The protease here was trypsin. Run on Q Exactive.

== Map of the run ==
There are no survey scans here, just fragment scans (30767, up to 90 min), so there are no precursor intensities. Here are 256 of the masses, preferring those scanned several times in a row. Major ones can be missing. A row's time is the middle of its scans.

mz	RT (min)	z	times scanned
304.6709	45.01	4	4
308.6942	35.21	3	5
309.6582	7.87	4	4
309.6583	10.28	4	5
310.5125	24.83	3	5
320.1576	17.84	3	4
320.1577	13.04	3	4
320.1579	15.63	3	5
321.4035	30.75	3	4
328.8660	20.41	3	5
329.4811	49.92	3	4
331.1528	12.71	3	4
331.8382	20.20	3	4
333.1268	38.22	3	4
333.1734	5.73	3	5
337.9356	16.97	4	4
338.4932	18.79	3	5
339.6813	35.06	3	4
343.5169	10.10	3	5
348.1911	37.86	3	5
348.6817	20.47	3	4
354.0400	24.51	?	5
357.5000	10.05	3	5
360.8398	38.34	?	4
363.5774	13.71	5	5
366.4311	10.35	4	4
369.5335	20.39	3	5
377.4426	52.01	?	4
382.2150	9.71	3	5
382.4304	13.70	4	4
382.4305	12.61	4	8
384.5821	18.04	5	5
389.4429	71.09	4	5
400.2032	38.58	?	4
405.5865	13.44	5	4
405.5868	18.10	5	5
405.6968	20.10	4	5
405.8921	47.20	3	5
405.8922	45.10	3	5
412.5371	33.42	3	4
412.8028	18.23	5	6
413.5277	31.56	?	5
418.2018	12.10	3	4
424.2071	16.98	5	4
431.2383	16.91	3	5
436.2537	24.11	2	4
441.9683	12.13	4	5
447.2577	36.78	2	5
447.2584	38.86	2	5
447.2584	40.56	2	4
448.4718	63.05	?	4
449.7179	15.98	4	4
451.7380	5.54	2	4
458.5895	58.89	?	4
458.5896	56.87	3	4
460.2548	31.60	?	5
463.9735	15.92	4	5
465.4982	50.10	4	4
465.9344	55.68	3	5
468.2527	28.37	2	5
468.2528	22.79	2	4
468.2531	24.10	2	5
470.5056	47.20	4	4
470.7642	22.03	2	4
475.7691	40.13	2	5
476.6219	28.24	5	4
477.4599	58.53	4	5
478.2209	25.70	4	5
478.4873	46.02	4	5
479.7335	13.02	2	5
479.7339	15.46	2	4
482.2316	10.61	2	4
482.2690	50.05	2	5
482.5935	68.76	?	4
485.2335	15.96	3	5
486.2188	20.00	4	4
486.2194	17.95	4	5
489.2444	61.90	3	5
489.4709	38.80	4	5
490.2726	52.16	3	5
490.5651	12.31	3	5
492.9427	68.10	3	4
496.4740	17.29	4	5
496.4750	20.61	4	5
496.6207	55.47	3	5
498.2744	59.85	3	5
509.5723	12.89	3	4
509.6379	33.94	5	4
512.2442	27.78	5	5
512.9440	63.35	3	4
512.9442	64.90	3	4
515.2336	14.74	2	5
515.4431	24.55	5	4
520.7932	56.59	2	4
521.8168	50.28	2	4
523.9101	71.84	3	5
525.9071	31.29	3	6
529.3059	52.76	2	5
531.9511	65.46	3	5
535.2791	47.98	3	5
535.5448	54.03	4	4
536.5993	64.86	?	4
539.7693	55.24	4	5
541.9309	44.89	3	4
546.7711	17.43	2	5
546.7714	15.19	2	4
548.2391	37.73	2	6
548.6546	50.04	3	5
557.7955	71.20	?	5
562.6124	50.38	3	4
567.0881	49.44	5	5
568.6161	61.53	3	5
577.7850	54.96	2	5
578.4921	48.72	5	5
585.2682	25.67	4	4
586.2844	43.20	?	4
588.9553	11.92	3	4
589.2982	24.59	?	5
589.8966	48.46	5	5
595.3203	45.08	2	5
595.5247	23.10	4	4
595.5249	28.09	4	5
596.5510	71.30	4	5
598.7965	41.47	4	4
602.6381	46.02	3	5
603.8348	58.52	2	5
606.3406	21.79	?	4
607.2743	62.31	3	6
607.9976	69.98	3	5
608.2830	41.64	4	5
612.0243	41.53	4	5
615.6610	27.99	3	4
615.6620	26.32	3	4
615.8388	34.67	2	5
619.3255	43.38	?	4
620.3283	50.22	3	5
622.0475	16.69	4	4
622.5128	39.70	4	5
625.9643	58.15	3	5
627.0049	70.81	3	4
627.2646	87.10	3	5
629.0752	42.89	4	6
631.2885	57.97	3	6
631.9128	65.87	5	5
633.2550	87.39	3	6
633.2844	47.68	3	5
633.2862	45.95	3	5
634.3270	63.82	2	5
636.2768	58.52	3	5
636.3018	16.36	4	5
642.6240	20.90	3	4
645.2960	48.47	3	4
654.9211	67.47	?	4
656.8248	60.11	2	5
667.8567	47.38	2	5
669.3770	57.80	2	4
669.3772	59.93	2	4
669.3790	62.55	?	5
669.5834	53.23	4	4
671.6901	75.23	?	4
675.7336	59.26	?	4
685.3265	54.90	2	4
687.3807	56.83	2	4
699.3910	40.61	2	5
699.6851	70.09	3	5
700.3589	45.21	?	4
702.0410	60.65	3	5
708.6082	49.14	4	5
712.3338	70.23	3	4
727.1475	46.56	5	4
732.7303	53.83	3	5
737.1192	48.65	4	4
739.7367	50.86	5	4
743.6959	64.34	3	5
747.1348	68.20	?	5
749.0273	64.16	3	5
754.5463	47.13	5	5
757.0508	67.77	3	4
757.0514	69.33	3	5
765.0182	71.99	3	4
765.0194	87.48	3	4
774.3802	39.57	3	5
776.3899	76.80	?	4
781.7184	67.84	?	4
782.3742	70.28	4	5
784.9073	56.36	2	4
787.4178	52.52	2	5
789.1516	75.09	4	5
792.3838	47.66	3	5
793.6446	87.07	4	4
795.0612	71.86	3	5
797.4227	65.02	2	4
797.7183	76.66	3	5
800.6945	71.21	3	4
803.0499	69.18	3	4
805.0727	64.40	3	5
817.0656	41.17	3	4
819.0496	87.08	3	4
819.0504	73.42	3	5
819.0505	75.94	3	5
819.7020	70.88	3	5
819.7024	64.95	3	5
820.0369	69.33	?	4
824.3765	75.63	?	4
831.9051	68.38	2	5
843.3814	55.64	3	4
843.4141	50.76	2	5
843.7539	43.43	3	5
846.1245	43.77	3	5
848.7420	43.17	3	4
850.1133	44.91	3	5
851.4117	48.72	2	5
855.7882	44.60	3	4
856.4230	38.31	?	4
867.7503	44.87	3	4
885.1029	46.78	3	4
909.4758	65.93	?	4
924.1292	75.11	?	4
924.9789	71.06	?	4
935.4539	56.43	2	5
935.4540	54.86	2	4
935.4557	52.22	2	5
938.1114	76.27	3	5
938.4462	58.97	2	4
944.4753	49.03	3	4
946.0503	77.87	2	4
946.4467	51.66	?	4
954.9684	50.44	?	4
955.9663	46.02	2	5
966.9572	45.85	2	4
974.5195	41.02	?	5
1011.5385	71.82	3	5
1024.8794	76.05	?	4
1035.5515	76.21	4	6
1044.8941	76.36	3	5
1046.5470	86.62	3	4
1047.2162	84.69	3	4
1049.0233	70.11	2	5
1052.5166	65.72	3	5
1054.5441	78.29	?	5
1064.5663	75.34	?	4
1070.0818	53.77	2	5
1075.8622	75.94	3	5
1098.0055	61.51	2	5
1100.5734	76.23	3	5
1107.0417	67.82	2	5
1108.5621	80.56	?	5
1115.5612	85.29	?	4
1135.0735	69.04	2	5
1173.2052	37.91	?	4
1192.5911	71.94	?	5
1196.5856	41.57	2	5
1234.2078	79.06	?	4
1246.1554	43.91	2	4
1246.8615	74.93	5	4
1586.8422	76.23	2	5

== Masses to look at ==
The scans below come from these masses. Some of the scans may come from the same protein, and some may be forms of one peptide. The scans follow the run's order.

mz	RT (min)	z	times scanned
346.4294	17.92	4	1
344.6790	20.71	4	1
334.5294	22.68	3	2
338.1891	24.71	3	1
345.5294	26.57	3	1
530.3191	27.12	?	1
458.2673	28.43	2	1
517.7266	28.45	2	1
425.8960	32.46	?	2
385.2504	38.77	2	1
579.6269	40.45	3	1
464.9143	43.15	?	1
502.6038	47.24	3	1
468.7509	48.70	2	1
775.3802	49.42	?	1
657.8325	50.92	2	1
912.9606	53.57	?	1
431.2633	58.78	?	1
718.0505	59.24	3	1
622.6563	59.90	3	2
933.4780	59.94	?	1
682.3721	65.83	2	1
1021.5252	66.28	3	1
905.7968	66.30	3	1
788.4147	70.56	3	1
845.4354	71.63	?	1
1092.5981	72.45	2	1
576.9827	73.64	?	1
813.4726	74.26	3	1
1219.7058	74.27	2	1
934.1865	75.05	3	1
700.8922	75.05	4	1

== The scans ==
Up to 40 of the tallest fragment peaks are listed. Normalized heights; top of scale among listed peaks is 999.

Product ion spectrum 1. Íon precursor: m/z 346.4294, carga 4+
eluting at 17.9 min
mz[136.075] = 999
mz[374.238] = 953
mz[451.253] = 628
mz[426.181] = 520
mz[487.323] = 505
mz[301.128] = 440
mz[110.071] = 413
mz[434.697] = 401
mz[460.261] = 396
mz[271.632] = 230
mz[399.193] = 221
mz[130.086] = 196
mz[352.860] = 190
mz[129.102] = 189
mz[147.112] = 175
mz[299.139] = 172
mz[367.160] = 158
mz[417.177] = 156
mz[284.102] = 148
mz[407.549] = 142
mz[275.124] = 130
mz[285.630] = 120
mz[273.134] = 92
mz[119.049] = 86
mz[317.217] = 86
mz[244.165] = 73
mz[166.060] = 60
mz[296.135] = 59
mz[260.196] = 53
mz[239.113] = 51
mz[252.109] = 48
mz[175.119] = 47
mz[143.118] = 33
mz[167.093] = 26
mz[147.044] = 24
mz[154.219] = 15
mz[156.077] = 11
Fragment annotation: 110.071 -> immonium H, 129.102 -> y1-H2O, 130.086 -> y1-NH3, 136.075 -> immonium Y, 147.112 -> y1, 239.113 -> internal-HT, 244.165 -> y5 2+, 260.196 -> y2, 275.124 -> internal-HH, 296.135 -> internal-HTG, 299.139 -> a2, 301.128 -> b4 2+, 317.217 -> y3, 352.860 -> y10 3+, 374.238 -> y4, 451.253 -> y9-H2O 2+, 460.261 -> y9 2+, 487.323 -> y5
Suggested sequence: YYHHTGHIGGIK, probability 0.99

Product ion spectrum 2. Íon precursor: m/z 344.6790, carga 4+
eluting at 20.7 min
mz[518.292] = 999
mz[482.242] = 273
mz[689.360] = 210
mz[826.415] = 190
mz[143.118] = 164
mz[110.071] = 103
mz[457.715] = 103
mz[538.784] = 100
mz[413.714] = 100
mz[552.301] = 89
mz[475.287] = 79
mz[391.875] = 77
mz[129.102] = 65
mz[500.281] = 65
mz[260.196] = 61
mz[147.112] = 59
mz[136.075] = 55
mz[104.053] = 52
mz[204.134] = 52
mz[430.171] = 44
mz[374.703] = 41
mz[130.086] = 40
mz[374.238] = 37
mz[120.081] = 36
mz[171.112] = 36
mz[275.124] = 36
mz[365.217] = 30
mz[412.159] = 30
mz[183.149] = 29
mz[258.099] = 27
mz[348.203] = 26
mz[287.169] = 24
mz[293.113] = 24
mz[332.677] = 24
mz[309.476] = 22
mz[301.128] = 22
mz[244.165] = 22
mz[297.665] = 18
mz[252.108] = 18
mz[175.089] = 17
Fragment annotation: 104.053 -> immonium M, 110.071 -> immonium H, 129.102 -> y1-H2O, 130.086 -> y1-NH3, 136.075 -> immonium Y, 147.112 -> y1, 175.089 -> a2, 260.196 -> y2, 275.124 -> internal-HH, 293.113 -> internal-YE, 301.128 -> internal-HY, 348.203 -> internal-PIH, 391.875 -> y9 3+, 412.159 -> internal-HYE-H2O, 413.714 -> y6 2+, 430.171 -> internal-HYE, 482.242 -> y7 2+, 538.784 -> y8 2+, 552.301 -> y4, 689.360 -> y5, 826.415 -> y6
Suggested sequence: MAPIHHHYELK, probability 0.99

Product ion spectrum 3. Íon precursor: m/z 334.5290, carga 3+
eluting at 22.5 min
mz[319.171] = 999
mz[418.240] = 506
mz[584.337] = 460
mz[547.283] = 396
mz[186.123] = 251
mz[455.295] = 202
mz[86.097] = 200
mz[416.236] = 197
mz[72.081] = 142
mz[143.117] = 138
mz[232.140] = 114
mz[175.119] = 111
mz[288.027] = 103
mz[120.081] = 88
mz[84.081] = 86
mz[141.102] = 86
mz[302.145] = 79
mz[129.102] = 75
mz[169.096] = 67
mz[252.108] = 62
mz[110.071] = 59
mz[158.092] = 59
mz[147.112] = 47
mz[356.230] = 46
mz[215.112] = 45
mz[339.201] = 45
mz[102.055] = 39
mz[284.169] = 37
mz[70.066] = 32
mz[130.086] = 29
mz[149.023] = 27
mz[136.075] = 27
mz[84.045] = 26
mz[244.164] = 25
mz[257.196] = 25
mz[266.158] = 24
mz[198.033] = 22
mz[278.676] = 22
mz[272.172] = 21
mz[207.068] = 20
Fragment annotation: 72.081 -> immonium V, 84.045 -> immonium E-H2O, 86.097 -> immonium L/I, 102.055 -> immonium E, 143.117 -> a2, 158.092 -> y1-NH3, 175.119 -> y1, 215.112 -> y2-NH3, 232.140 -> y2, 302.145 -> y3-NH3, 319.171 -> y3, 339.201 -> b3-NH3, 356.230 -> b3, 416.236 -> y7 2+, 418.240 -> y4, 455.295 -> b4, 547.283 -> y5, 584.337 -> b5
Suggested sequence: GIK(cam)VEVSGR, probability 0.80; (cam)-GIKVEVSGR, probability 0.10
Localization is not certain.

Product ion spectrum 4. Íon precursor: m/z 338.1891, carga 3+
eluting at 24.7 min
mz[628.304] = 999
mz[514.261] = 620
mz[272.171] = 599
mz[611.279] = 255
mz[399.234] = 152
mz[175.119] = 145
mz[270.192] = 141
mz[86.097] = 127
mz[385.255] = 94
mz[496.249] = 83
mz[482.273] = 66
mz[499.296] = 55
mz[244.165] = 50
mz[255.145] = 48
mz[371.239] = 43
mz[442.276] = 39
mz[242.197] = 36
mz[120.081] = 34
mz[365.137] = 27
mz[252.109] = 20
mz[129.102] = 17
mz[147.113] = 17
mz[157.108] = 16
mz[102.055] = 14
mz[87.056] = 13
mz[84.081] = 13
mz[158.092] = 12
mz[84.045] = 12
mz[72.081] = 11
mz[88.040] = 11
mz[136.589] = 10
Fragment annotation: 84.045 -> immonium E-H2O, 86.097 -> immonium L/I, 87.056 -> immonium N, 88.040 -> immonium D, 102.055 -> immonium E, 136.589 -> y2 2+, 157.108 -> y1-H2O, 158.092 -> y1-NH3, 175.119 -> y1, 242.197 -> a2, 255.145 -> y2-NH3, 270.192 -> b2, 272.171 -> y2, 371.239 -> a3, 385.255 -> y3, 399.234 -> b3, 482.273 -> y4-NH3, 496.249 -> b4-H2O, 499.296 -> y4, 514.261 -> b4, 611.279 -> b5-NH3, 628.304 -> b5
Suggested sequence: RLEDNLPR, probability 0.99

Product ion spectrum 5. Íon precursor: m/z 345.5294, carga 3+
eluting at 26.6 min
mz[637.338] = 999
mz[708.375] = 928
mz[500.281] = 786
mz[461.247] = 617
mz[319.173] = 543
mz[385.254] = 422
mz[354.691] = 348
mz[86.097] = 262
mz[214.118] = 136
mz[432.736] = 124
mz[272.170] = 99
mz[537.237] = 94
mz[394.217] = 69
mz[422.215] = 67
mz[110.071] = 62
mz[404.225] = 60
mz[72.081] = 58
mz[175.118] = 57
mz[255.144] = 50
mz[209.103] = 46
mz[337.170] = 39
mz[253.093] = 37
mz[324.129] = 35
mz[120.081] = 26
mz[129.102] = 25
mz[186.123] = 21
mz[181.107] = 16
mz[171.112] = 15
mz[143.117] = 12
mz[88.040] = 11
Fragment annotation: 72.081 -> immonium V, 86.097 -> immonium L/I, 88.040 -> immonium D, 110.071 -> immonium H, 143.117 -> a2, 171.112 -> b2, 175.118 -> y1, 181.107 -> internal-AH-CO, 209.103 -> internal-AH, 214.118 -> internal-GGV, 253.093 -> internal-HD, 255.144 -> y2-NH3, 272.170 -> y2, 319.173 -> y5 2+, 324.129 -> internal-AHD, 354.691 -> y6 2+, 385.254 -> y3, 404.225 -> y7 2+, 432.736 -> y8 2+, 461.247 -> y9 2+, 500.281 -> y4, 637.338 -> y5, 708.375 -> y6
Suggested sequence: IGGVAHDLPR, probability 0.99

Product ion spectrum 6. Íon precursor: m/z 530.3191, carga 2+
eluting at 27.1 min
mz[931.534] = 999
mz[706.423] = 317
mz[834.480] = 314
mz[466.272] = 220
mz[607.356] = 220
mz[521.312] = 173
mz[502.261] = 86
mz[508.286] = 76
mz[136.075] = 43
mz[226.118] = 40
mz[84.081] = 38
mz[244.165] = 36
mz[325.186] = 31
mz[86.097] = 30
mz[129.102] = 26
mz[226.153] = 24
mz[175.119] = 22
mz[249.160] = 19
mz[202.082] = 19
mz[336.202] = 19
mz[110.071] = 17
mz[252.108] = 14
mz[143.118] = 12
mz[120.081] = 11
Fragment annotation: 84.081 -> immonium K-NH3, 86.097 -> immonium L/I, 136.075 -> immonium Y, 175.119 -> y1, 226.118 -> internal-PQ, 226.153 -> b2, 325.186 -> internal-PQV, 336.202 -> b3-H2O, 466.272 -> y8 2+, 508.286 -> y4, 521.312 -> precursor-H2O 2+, 607.356 -> y5, 706.423 -> y6, 834.480 -> y7, 931.534 -> y8
Suggested sequence: KPQVVGIYR, probability 0.99

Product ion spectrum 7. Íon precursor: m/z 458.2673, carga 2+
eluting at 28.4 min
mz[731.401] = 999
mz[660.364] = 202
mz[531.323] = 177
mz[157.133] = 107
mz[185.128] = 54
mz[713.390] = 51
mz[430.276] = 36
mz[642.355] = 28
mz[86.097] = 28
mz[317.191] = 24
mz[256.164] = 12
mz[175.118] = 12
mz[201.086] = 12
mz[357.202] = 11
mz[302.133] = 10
Fragment annotation: 86.097 -> immonium L/I, 157.133 -> a2, 175.118 -> y1, 185.128 -> b2, 201.086 -> internal-AE, 256.164 -> b3, 302.133 -> internal-AET, 317.191 -> y3, 357.202 -> y7-H2O 2+, 430.276 -> y4, 531.323 -> y5, 642.355 -> y6-H2O, 660.364 -> y6, 713.390 -> y7-H2O, 731.401 -> y7
Suggested sequence: AIAETLAAR, probability 0.99

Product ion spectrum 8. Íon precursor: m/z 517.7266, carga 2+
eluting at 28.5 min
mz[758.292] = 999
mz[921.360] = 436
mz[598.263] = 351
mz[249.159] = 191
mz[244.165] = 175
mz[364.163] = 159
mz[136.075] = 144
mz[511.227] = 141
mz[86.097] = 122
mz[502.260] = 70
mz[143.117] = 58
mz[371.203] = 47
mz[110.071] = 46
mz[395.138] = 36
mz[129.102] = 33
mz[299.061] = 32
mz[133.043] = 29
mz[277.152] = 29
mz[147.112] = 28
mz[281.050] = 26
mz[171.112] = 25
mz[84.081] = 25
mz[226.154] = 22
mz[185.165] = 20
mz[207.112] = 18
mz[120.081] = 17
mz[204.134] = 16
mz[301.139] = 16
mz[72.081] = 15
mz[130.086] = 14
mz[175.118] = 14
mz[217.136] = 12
Fragment annotation: 84.081 -> immonium K-NH3, 86.097 -> immonium L/I, 120.081 -> immonium F, 129.102 -> y1-H2O, 130.086 -> y1-NH3, 133.043 -> immonium C(cam), 136.075 -> immonium Y, 147.112 -> y1, 204.134 -> y2, 249.159 -> a2, 277.152 -> b2, 364.163 -> y3, 395.138 -> internal-C(cam)SF, 511.227 -> y4, 598.263 -> y5, 758.292 -> y6, 921.360 -> y7
Suggested sequence: LYC(cam)SFC(cam)GK, probability 0.99

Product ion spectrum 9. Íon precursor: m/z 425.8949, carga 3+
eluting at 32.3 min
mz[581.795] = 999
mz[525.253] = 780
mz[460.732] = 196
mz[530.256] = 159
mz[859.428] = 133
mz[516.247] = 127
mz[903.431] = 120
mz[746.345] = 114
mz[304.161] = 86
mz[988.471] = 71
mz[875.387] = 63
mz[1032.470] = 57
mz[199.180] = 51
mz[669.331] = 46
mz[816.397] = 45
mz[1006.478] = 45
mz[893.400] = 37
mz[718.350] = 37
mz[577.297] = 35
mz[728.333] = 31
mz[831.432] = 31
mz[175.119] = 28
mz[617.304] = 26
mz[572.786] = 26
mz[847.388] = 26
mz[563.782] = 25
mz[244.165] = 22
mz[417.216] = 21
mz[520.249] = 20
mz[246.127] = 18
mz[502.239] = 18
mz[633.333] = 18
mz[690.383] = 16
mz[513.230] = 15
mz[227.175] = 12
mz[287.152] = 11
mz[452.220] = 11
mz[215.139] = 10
Fragment annotation: 175.119 -> y1, 199.180 -> a2, 227.175 -> b2, 304.161 -> y2, 417.216 -> y6 2+, 452.220 -> y7-NH3 2+, 460.732 -> y7 2+, 513.230 -> y4-NH3, 516.247 -> y8-H2O 2+, 520.249 -> internal-ESFR, 525.253 -> y8 2+, 530.256 -> y4, 572.786 -> y9-H2O 2+, 581.795 -> y9 2+, 669.331 -> y5-NH3, 816.397 -> y6-NH3, 903.431 -> y7-NH3, 1032.470 -> y8-NH3
Suggested sequence: ILESFRPEER, probability 0.99

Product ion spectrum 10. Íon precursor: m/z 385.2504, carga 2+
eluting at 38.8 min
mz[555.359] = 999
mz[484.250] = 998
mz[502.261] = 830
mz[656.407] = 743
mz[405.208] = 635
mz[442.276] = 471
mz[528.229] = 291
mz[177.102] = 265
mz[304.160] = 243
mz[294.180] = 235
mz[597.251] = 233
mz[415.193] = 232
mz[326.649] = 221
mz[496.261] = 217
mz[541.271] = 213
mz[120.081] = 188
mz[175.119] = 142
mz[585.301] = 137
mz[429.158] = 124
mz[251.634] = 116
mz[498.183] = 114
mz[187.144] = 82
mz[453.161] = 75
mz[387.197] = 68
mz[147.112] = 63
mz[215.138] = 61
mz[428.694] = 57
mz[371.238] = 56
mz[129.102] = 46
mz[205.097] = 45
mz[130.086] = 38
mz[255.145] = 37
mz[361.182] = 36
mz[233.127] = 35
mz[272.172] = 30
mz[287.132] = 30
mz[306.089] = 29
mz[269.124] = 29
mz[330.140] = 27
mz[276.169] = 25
Fragment annotation: 175.119 -> y1, 187.144 -> a2, 215.138 -> b2, 255.145 -> y2-NH3, 272.172 -> y2, 371.238 -> y3, 442.276 -> y4, 555.359 -> y5, 656.407 -> y6
Suggested sequence: ITIAVPR, probability 0.99

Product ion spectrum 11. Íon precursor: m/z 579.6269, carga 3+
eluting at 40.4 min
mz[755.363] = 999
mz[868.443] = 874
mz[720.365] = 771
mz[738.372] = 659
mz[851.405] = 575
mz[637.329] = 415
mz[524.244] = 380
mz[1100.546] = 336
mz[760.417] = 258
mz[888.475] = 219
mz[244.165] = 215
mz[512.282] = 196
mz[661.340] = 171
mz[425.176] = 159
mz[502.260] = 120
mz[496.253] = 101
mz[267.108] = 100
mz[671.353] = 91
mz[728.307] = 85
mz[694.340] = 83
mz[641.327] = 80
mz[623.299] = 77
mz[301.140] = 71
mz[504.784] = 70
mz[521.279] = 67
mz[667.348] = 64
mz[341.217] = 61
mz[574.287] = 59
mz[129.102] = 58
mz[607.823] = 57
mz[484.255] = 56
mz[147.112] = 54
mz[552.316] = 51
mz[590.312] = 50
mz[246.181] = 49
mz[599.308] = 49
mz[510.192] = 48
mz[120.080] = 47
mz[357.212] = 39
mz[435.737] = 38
Fragment annotation: 129.102 -> y1-H2O, 147.112 -> y1, 246.181 -> y2, 267.108 -> internal-EH, 357.212 -> y3-H2O, 425.176 -> b4, 496.253 -> a5, 510.192 -> internal-NEHE, 512.282 -> y4, 524.244 -> b5, 637.329 -> b6, 641.327 -> y5, 720.365 -> b7-H2O, 738.372 -> b7, 755.363 -> y6, 851.405 -> b8-H2O, 868.443 -> y7, 1100.546 -> y9
Suggested sequence: SAEHVLTMLNEHEVK, probability 0.99

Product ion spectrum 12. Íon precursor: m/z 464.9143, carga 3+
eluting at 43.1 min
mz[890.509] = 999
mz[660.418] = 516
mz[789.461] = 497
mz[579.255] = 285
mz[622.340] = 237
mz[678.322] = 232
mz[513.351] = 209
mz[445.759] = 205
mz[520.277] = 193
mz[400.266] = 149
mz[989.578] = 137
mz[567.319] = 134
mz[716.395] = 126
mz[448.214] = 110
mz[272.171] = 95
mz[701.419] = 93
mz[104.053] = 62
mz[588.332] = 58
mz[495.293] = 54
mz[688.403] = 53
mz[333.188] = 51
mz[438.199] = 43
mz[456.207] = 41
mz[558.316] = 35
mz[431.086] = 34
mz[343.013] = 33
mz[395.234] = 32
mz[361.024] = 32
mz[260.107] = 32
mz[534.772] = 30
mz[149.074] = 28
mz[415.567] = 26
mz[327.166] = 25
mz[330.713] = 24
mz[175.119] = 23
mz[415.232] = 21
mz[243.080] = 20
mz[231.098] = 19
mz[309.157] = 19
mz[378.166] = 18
Fragment annotation: 104.053 -> immonium M, 175.119 -> y1, 231.098 -> internal-TE, 243.080 -> b2-NH3, 260.107 -> b2, 272.171 -> y2, 330.713 -> y5 2+, 378.166 -> internal-TEF, 395.234 -> y6 2+, 400.266 -> y3, 445.759 -> y7 2+, 495.293 -> y8 2+, 513.351 -> y4, 558.316 -> y10-H2O 2+, 567.319 -> y10 2+, 622.340 -> y11-H2O 2+, 660.418 -> y5, 789.461 -> y6, 890.509 -> y7, 989.578 -> y8
Suggested sequence: MQGSVTEFLKPR, probability 0.99

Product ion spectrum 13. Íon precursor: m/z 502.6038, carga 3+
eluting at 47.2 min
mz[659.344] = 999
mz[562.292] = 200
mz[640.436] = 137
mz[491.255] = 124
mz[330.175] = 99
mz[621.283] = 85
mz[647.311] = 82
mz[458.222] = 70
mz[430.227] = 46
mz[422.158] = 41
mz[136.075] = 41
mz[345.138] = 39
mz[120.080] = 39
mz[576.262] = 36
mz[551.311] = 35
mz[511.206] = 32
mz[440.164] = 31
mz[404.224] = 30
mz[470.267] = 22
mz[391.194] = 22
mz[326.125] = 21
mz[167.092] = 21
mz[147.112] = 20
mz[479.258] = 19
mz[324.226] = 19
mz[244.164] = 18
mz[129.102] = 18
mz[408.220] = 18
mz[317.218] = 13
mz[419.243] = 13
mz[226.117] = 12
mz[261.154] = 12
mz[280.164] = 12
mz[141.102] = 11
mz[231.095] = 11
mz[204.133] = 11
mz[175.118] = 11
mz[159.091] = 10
Fragment annotation: 136.075 -> immonium Y, 175.118 -> y1, 231.095 -> b2, 324.226 -> internal-ILP, 330.175 -> y6 2+, 345.138 -> b3, 391.194 -> internal-NLY, 404.224 -> y3, 430.227 -> a4, 458.222 -> b4, 491.255 -> y4, 562.292 -> y5, 621.283 -> b5, 659.344 -> y6
Suggested sequence: TENLYILPASQTR, probability 0.99

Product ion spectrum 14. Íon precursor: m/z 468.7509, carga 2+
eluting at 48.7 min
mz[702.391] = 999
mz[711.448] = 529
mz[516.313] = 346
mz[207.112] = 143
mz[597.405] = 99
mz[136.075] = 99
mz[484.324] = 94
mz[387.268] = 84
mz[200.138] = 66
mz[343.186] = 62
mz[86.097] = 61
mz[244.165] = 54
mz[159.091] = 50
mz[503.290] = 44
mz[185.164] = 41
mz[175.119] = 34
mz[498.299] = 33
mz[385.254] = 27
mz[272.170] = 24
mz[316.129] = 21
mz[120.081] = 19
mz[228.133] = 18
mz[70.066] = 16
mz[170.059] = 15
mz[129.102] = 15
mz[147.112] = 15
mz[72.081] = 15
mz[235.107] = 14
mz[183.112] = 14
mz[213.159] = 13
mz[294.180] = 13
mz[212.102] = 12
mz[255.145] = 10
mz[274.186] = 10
Fragment annotation: 72.081 -> immonium V, 86.097 -> immonium L/I, 136.075 -> immonium Y, 159.091 -> immonium W, 175.119 -> y1, 185.164 -> internal-LV-CO, 207.112 -> a2, 213.159 -> internal-LV, 235.107 -> b2, 274.186 -> y2, 316.129 -> internal-WE, 343.186 -> y5-NH3 2+, 387.268 -> y3, 498.299 -> y4-H2O, 516.313 -> y4, 702.391 -> y5
Suggested sequence: AYWELVR, probability 0.99

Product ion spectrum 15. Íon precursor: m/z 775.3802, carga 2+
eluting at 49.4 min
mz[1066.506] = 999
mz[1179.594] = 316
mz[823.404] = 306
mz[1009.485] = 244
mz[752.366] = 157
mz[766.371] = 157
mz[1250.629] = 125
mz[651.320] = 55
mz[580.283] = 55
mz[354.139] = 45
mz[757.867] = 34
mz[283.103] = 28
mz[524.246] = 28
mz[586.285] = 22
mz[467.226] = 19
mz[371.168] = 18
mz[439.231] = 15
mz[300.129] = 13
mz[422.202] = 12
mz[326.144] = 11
Fragment annotation: 283.103 -> b3-NH3, 300.129 -> b3, 354.139 -> b4-NH3, 371.168 -> b4, 467.226 -> b5-NH3, 524.246 -> b6-NH3, 580.283 -> y6, 651.320 -> y7, 752.366 -> y8, 766.371 -> precursor-H2O 2+, 823.404 -> y9, 1009.485 -> y10, 1066.506 -> y11, 1179.594 -> y12, 1250.629 -> y13
Suggested sequence: QGNALGWATAGGSGFR, probability 0.99

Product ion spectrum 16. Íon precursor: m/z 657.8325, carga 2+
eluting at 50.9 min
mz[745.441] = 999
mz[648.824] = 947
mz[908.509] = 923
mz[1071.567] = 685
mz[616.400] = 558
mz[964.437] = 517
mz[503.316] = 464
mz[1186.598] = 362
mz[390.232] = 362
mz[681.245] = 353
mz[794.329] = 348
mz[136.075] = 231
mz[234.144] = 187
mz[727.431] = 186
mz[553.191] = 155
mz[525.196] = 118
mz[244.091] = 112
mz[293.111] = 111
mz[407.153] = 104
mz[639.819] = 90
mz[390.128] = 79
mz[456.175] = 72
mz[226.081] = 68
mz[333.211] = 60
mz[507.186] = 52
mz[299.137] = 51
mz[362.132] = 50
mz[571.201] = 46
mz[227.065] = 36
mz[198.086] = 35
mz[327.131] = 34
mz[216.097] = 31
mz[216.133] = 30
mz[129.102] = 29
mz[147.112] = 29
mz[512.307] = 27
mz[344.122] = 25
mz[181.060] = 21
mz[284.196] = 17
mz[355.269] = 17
Fragment annotation: 129.102 -> y1-H2O, 136.075 -> immonium Y, 147.112 -> y1, 216.097 -> a2, 216.133 -> y2-H2O, 226.081 -> b2-H2O, 227.065 -> b2-NH3, 234.144 -> y2, 244.091 -> b2, 284.196 -> internal-ILG, 293.111 -> internal-YE, 299.137 -> internal-YY-CO, 327.131 -> internal-YY, 333.211 -> y3, 390.128 -> b3-NH3, 390.232 -> y4, 407.153 -> b3, 456.175 -> internal-YYE, 503.316 -> y5, 553.191 -> b4-NH3, 571.201 -> internal-DYYE, 616.400 -> y6, 648.824 -> precursor-H2O 2+, 681.245 -> b5-H2O, 727.431 -> y7-H2O, 745.441 -> y7, 794.329 -> b6-H2O, 908.509 -> y8, 964.437 -> b8-H2O, 1071.567 -> y9, 1186.598 -> y10
Suggested sequence: QDYYEILGVSK, probability 0.99

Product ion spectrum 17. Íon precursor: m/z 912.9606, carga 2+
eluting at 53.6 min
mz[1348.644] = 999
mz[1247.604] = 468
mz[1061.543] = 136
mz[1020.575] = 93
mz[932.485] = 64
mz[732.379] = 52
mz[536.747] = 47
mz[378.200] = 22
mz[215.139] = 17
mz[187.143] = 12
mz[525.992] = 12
Fragment annotation: 187.143 -> a2, 215.139 -> b2, 378.200 -> b3, 732.379 -> y6, 932.485 -> y8, 1061.543 -> y9, 1247.604 -> y11, 1348.644 -> y12
Suggested sequence: TLYVTGEESLQQVAMR, probability 0.90

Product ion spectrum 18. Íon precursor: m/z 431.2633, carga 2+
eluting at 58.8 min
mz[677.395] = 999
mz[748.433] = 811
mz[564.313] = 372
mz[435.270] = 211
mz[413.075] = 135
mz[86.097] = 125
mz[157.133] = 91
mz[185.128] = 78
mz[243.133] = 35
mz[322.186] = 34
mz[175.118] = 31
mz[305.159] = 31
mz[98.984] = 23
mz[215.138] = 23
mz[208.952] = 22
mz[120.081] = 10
Fragment annotation: 86.097 -> immonium L/I, 120.081 -> immonium F, 157.133 -> a2, 175.118 -> y1, 185.128 -> b2, 215.138 -> internal-LE-CO, 243.133 -> internal-LE, 305.159 -> y2-NH3, 322.186 -> y2, 435.270 -> y3, 564.313 -> y4, 677.395 -> y5, 748.433 -> y6
Suggested sequence: LALELFR, probability 0.99

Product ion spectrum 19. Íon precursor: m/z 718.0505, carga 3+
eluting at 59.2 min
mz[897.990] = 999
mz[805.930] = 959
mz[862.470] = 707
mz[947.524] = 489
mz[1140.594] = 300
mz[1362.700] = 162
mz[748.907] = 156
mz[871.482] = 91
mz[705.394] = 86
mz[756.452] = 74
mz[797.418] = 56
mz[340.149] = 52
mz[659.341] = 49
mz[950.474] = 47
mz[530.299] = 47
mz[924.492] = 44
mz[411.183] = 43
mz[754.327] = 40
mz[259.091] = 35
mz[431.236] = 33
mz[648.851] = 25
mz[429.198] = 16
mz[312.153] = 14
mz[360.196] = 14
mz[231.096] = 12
Fragment annotation: 231.096 -> a2, 259.091 -> b2, 340.149 -> b3-H2O, 360.196 -> y4, 411.183 -> b4-H2O, 429.198 -> b4, 431.236 -> y5, 530.299 -> y6, 648.851 -> y13 2+, 659.341 -> y7, 705.394 -> y14 2+, 748.907 -> y15 2+, 797.418 -> y16-NH3 2+, 805.930 -> y16 2+, 862.470 -> y17 2+, 871.482 -> y9, 897.990 -> y18 2+, 947.524 -> y19 2+, 1140.594 -> y12, 1362.700 -> b13-H2O
Suggested sequence: EEVAINSLRPGDVIEVAAGGR, probability 0.99

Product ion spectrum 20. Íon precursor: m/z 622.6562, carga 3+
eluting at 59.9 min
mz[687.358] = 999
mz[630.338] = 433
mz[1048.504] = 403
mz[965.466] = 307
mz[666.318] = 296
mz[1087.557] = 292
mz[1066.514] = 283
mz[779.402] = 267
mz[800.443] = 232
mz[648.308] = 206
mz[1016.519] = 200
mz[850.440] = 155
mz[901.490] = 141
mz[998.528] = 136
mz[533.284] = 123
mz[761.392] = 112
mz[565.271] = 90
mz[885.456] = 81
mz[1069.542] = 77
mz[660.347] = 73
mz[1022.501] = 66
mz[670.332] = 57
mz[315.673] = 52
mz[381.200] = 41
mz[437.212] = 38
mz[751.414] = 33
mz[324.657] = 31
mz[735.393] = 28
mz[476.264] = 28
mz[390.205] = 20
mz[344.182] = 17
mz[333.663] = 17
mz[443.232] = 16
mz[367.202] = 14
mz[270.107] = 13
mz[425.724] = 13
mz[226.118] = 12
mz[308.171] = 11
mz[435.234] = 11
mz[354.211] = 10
Fragment annotation: 308.171 -> b3, 315.673 -> y6 2+, 324.657 -> b6-H2O 2+, 333.663 -> b6 2+, 344.182 -> y7 2+, 381.200 -> b7-H2O 2+, 390.205 -> b7 2+, 425.724 -> b8 2+, 437.212 -> b4, 476.264 -> y4, 533.284 -> y5, 565.271 -> b5, 630.338 -> y6, 648.308 -> b6-H2O, 666.318 -> b6, 670.332 -> y7-NH3, 687.358 -> y7, 761.392 -> b7-H2O, 779.402 -> b7, 800.443 -> y8, 850.440 -> b8, 901.490 -> y9, 965.466 -> b9, 1016.519 -> y10, 1048.504 -> b10-H2O, 1066.514 -> b10, 1069.542 -> y11-H2O, 1087.557 -> y11
Suggested sequence: HGLEQTIADTLGPGGIMR, probability 0.99

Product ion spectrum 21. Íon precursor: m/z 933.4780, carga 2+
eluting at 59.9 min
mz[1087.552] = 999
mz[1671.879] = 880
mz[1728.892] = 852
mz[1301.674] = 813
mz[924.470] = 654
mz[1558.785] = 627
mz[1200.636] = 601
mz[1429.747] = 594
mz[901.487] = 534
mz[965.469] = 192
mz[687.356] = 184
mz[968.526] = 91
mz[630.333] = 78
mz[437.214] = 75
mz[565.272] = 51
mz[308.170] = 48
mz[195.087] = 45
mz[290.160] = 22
Same neutral mass as scan 20, in a different charge state and at about the same time. Recurring here: scan 20's b3, b4, b5, b9, y6, y7, y9 and y11.
Fragment annotation: 195.087 -> b2, 290.160 -> b3-H2O, 308.170 -> b3, 437.214 -> b4, 565.272 -> b5, 630.333 -> y6, 687.356 -> y7, 901.487 -> y9, 924.470 -> precursor-H2O 2+, 965.469 -> b9, 1087.552 -> y11, 1200.636 -> y12, 1301.674 -> y13, 1429.747 -> y14, 1558.785 -> y15, 1671.879 -> y16, 1728.892 -> y17
Suggested sequence: HGLEQTIADTLGPGGIMR, probability 0.99

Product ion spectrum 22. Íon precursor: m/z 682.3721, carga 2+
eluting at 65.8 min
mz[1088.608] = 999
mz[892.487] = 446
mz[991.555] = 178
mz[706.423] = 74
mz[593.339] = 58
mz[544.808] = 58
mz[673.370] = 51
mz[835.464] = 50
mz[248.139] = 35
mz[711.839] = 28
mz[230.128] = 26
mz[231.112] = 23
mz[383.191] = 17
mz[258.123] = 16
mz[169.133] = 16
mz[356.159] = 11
Fragment annotation: 248.139 -> a2, 258.123 -> b2-H2O, 356.159 -> b3-NH3, 383.191 -> internal-PVGE, 544.808 -> y10 2+, 593.339 -> y5, 673.370 -> precursor-H2O 2+, 706.423 -> y6, 835.464 -> y7, 892.487 -> y8, 991.555 -> y9, 1088.608 -> y10
Suggested sequence: QFPVGEIYALAR, probability 0.99

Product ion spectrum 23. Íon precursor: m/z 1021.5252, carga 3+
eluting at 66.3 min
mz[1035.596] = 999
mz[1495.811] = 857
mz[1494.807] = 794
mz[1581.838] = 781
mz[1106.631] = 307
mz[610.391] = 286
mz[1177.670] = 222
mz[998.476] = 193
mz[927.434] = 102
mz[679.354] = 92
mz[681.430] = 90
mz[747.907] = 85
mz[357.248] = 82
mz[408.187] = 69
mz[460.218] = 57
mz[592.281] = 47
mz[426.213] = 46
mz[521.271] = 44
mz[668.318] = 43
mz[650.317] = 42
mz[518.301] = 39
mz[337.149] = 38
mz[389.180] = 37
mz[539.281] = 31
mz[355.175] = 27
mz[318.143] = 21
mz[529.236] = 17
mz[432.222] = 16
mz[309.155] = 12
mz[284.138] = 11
Fragment annotation: 284.138 -> internal-PW, 318.143 -> internal-PGY, 337.149 -> b4-H2O, 355.175 -> internal-APW, 357.248 -> y3, 389.180 -> internal-PGYA, 408.187 -> b5-H2O, 426.213 -> internal-AAPW, 460.218 -> internal-PGYAA, 518.301 -> y10 2+, 521.271 -> b6-H2O, 539.281 -> b6, 610.391 -> y6, 650.317 -> b7-H2O, 668.318 -> b7, 681.430 -> y7, 747.907 -> y15 2+, 927.434 -> b10, 998.476 -> b11, 1035.596 -> y10, 1106.631 -> y11, 1177.670 -> y12, 1494.807 -> y15, 1495.811 -> y15 iso1, 1581.838 -> y16
Suggested sequence: EPGAALETSAANAGQISPGYAAPWAAPGVPLK, probability 0.90

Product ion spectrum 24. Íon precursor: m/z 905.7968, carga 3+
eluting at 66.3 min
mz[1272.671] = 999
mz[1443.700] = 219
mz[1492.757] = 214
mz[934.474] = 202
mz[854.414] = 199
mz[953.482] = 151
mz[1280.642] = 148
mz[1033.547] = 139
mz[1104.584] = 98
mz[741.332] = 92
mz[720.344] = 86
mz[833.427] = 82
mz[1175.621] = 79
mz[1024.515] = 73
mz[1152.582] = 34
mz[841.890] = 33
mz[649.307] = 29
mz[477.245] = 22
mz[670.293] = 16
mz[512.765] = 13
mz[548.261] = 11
Fragment annotation: 477.245 -> b9 2+, 512.765 -> b10 2+, 548.261 -> y5, 649.307 -> y6, 670.293 -> b6, 720.344 -> y7, 741.332 -> b7, 833.427 -> y8, 854.414 -> b8, 934.474 -> y9, 953.482 -> b9, 1024.515 -> b10, 1033.547 -> y10, 1104.584 -> y11, 1152.582 -> b11, 1175.621 -> y12, 1272.671 -> y13, 1280.642 -> b13, 1443.700 -> b14, 1492.757 -> y15
Suggested sequence: FHANEAAIVAQAGYPAAVTIATNMAGR, probability 0.99

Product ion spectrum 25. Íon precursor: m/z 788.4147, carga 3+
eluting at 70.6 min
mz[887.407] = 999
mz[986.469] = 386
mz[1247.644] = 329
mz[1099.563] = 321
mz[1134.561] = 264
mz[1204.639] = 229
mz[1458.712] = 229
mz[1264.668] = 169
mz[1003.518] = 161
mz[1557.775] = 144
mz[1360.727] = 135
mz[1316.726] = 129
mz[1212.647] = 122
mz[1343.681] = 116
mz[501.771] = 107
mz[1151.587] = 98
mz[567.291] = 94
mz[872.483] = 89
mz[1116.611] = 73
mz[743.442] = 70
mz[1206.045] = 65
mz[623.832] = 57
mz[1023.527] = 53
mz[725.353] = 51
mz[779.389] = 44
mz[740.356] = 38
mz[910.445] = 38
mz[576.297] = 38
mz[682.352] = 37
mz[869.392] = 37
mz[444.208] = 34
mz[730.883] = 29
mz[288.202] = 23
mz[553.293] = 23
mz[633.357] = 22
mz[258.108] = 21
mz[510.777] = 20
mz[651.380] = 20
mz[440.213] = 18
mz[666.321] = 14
Fragment annotation: 444.208 -> y7 2+, 501.771 -> b9-H2O 2+, 510.777 -> b9 2+, 553.293 -> b5-NH3, 567.291 -> b10-H2O 2+, 576.297 -> b10 2+, 623.832 -> b11-H2O 2+, 651.380 -> b6-H2O, 740.356 -> internal-PLRDEE, 779.389 -> y13 2+, 869.392 -> y7-H2O, 887.407 -> y7, 986.469 -> y8, 1003.518 -> b9-NH3, 1099.563 -> y9, 1134.561 -> b10-NH3, 1151.587 -> b10, 1212.647 -> y10, 1247.644 -> b11-NH3, 1264.668 -> b11, 1343.681 -> y11, 1360.727 -> b12-NH3, 1458.712 -> y12, 1557.775 -> y13
Suggested sequence: QLINTVHVDMLIVPLRDEEE, probability 0.90

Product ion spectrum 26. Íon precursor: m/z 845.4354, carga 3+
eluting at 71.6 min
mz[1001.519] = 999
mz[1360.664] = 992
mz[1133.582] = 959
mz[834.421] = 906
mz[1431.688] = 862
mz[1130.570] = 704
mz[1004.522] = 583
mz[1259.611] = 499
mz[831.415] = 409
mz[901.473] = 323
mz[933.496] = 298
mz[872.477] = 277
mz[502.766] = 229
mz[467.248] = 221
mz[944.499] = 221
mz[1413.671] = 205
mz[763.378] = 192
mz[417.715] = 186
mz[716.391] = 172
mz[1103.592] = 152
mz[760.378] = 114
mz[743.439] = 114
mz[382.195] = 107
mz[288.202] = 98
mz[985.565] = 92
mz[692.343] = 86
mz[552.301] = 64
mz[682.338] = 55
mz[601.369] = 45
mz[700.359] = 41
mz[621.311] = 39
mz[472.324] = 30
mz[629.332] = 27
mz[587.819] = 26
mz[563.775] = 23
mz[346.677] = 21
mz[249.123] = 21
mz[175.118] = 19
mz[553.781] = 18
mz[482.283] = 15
Fragment annotation: 175.118 -> y1, 288.202 -> y2, 346.677 -> b7 2+, 382.195 -> b8 2+, 417.715 -> b9 2+, 467.248 -> b10 2+, 472.324 -> y4, 502.766 -> b11 2+, 552.301 -> b12 2+, 587.819 -> b13 2+, 601.369 -> y5, 621.311 -> b6, 629.332 -> b14-H2O 2+, 692.343 -> b7, 716.391 -> y6, 763.378 -> b8, 831.415 -> y7, 834.421 -> b9, 933.496 -> b10, 944.499 -> y8, 1001.519 -> y9, 1004.522 -> b11, 1103.592 -> b12, 1130.570 -> y10, 1133.582 -> y23-NH3 2+, 1259.611 -> y11, 1360.664 -> y12, 1413.671 -> y13-H2O, 1431.688 -> y13
Suggested sequence: HNALNAAAAVAVATEEGIDDEAILR, probability 0.99

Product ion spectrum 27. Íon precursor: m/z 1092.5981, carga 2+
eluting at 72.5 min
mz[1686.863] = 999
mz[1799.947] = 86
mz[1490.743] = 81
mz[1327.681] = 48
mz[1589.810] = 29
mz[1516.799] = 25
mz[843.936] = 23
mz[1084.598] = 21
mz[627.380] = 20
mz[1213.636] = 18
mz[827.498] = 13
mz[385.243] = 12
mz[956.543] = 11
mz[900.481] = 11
Fragment annotation: 385.243 -> b4, 627.380 -> y5, 827.498 -> y7, 843.936 -> y14 2+, 900.481 -> y15 2+, 956.543 -> y8, 1084.598 -> y9, 1213.636 -> y10, 1327.681 -> y11, 1490.743 -> y12, 1589.810 -> y13, 1686.863 -> y14, 1799.947 -> y15
Suggested sequence: VSVVIPVYNEQESLPELIR, probability 0.99

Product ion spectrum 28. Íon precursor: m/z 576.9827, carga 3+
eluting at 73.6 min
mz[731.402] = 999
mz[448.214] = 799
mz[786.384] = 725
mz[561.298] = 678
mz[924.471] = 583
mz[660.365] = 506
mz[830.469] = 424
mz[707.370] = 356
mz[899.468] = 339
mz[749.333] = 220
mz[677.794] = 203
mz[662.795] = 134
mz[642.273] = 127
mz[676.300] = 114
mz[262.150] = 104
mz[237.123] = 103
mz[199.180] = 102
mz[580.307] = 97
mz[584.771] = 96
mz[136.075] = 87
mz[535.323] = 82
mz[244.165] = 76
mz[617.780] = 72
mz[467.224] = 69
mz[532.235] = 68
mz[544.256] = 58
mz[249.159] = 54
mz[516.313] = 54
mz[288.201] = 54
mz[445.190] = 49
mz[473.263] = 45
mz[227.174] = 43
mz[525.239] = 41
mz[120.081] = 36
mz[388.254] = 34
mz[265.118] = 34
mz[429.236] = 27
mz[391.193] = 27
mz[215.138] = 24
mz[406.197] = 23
Fragment annotation: 199.180 -> a2, 227.174 -> b2, 262.150 -> y2, 391.193 -> y3, 429.236 -> b4, 445.190 -> internal-DSLE, 448.214 -> y4, 561.298 -> y5, 660.365 -> y6, 731.402 -> y7, 786.384 -> b7, 830.469 -> y8, 899.468 -> b8
Suggested sequence: LLDSLEDIVAVLGESR, probability 0.99

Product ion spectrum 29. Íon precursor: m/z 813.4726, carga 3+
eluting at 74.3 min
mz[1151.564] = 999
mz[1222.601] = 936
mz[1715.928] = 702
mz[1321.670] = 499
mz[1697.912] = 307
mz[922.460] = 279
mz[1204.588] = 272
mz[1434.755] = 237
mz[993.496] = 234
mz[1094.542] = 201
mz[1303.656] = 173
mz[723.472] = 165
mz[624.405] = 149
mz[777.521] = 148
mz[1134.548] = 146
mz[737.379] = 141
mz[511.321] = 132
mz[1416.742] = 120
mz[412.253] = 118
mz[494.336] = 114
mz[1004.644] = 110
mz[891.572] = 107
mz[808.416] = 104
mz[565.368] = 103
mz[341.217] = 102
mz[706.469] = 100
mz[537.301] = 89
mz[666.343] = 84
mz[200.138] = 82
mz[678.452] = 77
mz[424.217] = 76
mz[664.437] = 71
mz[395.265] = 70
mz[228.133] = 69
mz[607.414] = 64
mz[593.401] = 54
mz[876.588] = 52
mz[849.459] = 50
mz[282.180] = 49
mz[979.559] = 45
Fragment annotation: 200.138 -> a2, 228.133 -> b2, 282.180 -> internal-PAL, 341.217 -> b3, 395.265 -> internal-PALL, 412.253 -> b4, 424.217 -> y3, 511.321 -> b5, 537.301 -> y4, 565.368 -> internal-PALLVA, 624.405 -> b6, 666.343 -> y5, 723.472 -> b7, 737.379 -> y6, 808.416 -> y7, 849.459 -> y17-H2O 2+, 922.460 -> y8, 993.496 -> y9, 1004.644 -> b10, 1094.542 -> y10, 1134.548 -> y11-NH3, 1151.564 -> y11, 1204.588 -> y12-H2O, 1222.601 -> y12, 1303.656 -> y13-H2O, 1321.670 -> y13, 1416.742 -> y14-H2O, 1434.755 -> y14, 1697.912 -> y17-H2O, 1715.928 -> y17
Suggested sequence: NILAVIVPALLVAGTANAAEIYNK, probability 0.99

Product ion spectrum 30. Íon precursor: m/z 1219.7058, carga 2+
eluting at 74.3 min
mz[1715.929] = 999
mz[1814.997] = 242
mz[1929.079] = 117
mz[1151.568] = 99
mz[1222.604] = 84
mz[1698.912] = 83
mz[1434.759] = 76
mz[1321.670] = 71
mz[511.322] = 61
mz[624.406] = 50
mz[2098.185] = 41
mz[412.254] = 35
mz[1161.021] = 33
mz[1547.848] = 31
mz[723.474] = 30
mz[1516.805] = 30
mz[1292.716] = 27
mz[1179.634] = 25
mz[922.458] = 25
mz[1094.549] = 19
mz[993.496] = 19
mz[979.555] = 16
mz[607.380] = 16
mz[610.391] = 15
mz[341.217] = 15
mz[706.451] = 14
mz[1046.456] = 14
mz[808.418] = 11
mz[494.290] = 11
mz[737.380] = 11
The same neutral mass as scan 29, at another charge and at about the same time. Shared peaks include that scan's y8, y9, y10, y11, y12, y13, y14 and y17.
Fragment annotation: 341.217 -> b3, 412.254 -> b4, 511.322 -> b5, 607.380 -> b6-NH3, 624.406 -> b6, 706.451 -> b7-NH3, 723.474 -> b7, 737.380 -> y6, 808.418 -> y7, 922.458 -> y8, 993.496 -> y9, 1094.549 -> y10, 1151.568 -> y11, 1222.604 -> y12, 1321.670 -> y13, 1434.759 -> y14, 1547.848 -> y15, 1698.912 -> y17-NH3, 1715.929 -> y17, 1814.997 -> y18, 2098.185 -> y21
Suggested sequence: NILAVIVPALLVAGTANAAEIYNK, probability 0.99

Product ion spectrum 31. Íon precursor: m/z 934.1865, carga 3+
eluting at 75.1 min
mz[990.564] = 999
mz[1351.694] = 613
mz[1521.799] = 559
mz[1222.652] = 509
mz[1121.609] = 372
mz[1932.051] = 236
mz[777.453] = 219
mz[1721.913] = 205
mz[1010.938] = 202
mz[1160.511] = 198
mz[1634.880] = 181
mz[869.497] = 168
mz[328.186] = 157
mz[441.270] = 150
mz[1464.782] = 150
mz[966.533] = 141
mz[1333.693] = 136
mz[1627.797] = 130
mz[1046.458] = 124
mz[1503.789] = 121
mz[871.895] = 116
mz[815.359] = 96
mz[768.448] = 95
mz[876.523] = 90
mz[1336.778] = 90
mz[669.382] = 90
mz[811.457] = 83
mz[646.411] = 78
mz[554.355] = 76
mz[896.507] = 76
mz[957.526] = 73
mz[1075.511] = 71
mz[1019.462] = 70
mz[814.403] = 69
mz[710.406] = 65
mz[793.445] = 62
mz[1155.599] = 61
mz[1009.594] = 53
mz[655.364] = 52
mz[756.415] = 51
Fragment annotation: 328.186 -> b3, 441.270 -> b4, 554.355 -> b5, 646.411 -> y6, 669.382 -> b6, 768.448 -> b7, 777.453 -> y7, 869.497 -> b8, 876.523 -> y8, 957.526 -> y19-H2O 2+, 990.564 -> y10, 1121.609 -> y11, 1222.652 -> y12, 1333.693 -> y13-H2O, 1336.778 -> b13, 1351.694 -> y13, 1464.782 -> y14, 1503.789 -> y15-H2O, 1521.799 -> y15, 1634.880 -> y16, 1721.913 -> y17, 1932.051 -> y19
Suggested sequence: DVLLLDVTPLSLGIETMGGVMTTLIAK, probability 0.99

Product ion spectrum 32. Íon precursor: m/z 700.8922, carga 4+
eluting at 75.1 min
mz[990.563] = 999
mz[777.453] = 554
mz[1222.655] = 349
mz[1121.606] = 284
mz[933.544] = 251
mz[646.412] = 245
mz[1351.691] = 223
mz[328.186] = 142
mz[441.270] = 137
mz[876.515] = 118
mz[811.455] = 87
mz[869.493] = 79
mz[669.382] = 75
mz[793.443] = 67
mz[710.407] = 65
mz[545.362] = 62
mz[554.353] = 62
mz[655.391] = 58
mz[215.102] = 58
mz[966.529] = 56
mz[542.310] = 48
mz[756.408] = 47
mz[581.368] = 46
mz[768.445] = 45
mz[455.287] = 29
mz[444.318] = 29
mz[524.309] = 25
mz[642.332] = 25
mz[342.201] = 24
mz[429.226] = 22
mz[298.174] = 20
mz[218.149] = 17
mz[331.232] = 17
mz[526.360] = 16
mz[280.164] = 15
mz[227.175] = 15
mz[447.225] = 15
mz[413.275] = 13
Same neutral mass as scan 31, in a different charge state and at about the same time. The peaks in common include scan 31's b8, y6, y7, y8, y10, y11, y12 and y13.
Fragment annotation: 215.102 -> b2, 218.149 -> y2, 227.175 -> internal-LL, 280.164 -> internal-VTP-H2O, 298.174 -> internal-VTP, 328.186 -> b3, 331.232 -> y3, 342.201 -> internal-LLD, 413.275 -> a4, 441.270 -> b4, 444.318 -> y4, 447.225 -> internal-MTTL, 455.287 -> internal-LLLD, 526.360 -> a5, 545.362 -> y5, 554.353 -> b5, 581.368 -> internal-PLSLGI, 646.412 -> y6, 669.382 -> b6, 768.445 -> b7, 777.453 -> y7, 869.493 -> b8, 876.515 -> y8, 933.544 -> y9, 966.529 -> y19 2+, 990.563 -> y10, 1121.606 -> y11, 1222.655 -> y12, 1351.691 -> y13
Suggested sequence: DVLLLDVTPLSLGIETMGGVMTTLIAK, probability 0.99

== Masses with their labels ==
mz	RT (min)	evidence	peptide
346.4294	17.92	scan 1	YYHHTGHIGGIK
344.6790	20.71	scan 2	MAPIHHHYELK
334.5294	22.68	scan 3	GIK(cam)VEVSGR (site uncertain)
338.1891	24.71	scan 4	RLEDNLPR
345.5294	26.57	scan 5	IGGVAHDLPR
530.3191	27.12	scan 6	KPQVVGIYR
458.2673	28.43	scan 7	AIAETLAAR
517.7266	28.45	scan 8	LYC(cam)SFC(cam)GK
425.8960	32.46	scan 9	ILESFRPEER
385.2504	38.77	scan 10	ITIAVPR
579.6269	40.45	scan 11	SAEHVLTMLNEHEVK
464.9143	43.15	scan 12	MQGSVTEFLKPR
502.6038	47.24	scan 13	TENLYILPASQTR
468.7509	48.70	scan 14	AYWELVR
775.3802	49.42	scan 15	QGNALGWATAGGSGFR
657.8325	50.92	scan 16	QDYYEILGVSK
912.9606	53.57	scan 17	TLYVTGEESLQQVAMR
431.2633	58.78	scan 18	LALELFR
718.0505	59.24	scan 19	EEVAINSLRPGDVIEVAAGGR
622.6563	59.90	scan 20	HGLEQTIADTLGPGGIMR
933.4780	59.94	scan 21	HGLEQTIADTLGPGGIMR
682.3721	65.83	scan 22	QFPVGEIYALAR
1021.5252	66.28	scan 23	EPGAALETSAANAGQISPGYAAPWAAPGVPLK
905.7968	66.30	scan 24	FHANEAAIVAQAGYPAAVTIATNMAGR
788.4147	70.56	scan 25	QLINTVHVDMLIVPLRDEEE
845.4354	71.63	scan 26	HNALNAAAAVAVATEEGIDDEAILR
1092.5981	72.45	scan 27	VSVVIPVYNEQESLPELIR
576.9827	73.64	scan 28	LLDSLEDIVAVLGESR
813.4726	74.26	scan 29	NILAVIVPALLVAGTANAAEIYNK
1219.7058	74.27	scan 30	NILAVIVPALLVAGTANAAEIYNK
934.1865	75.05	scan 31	DVLLLDVTPLSLGIETMGGVMTTLIAK
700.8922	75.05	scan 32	DVLLLDVTPLSLGIETMGGVMTTLIAK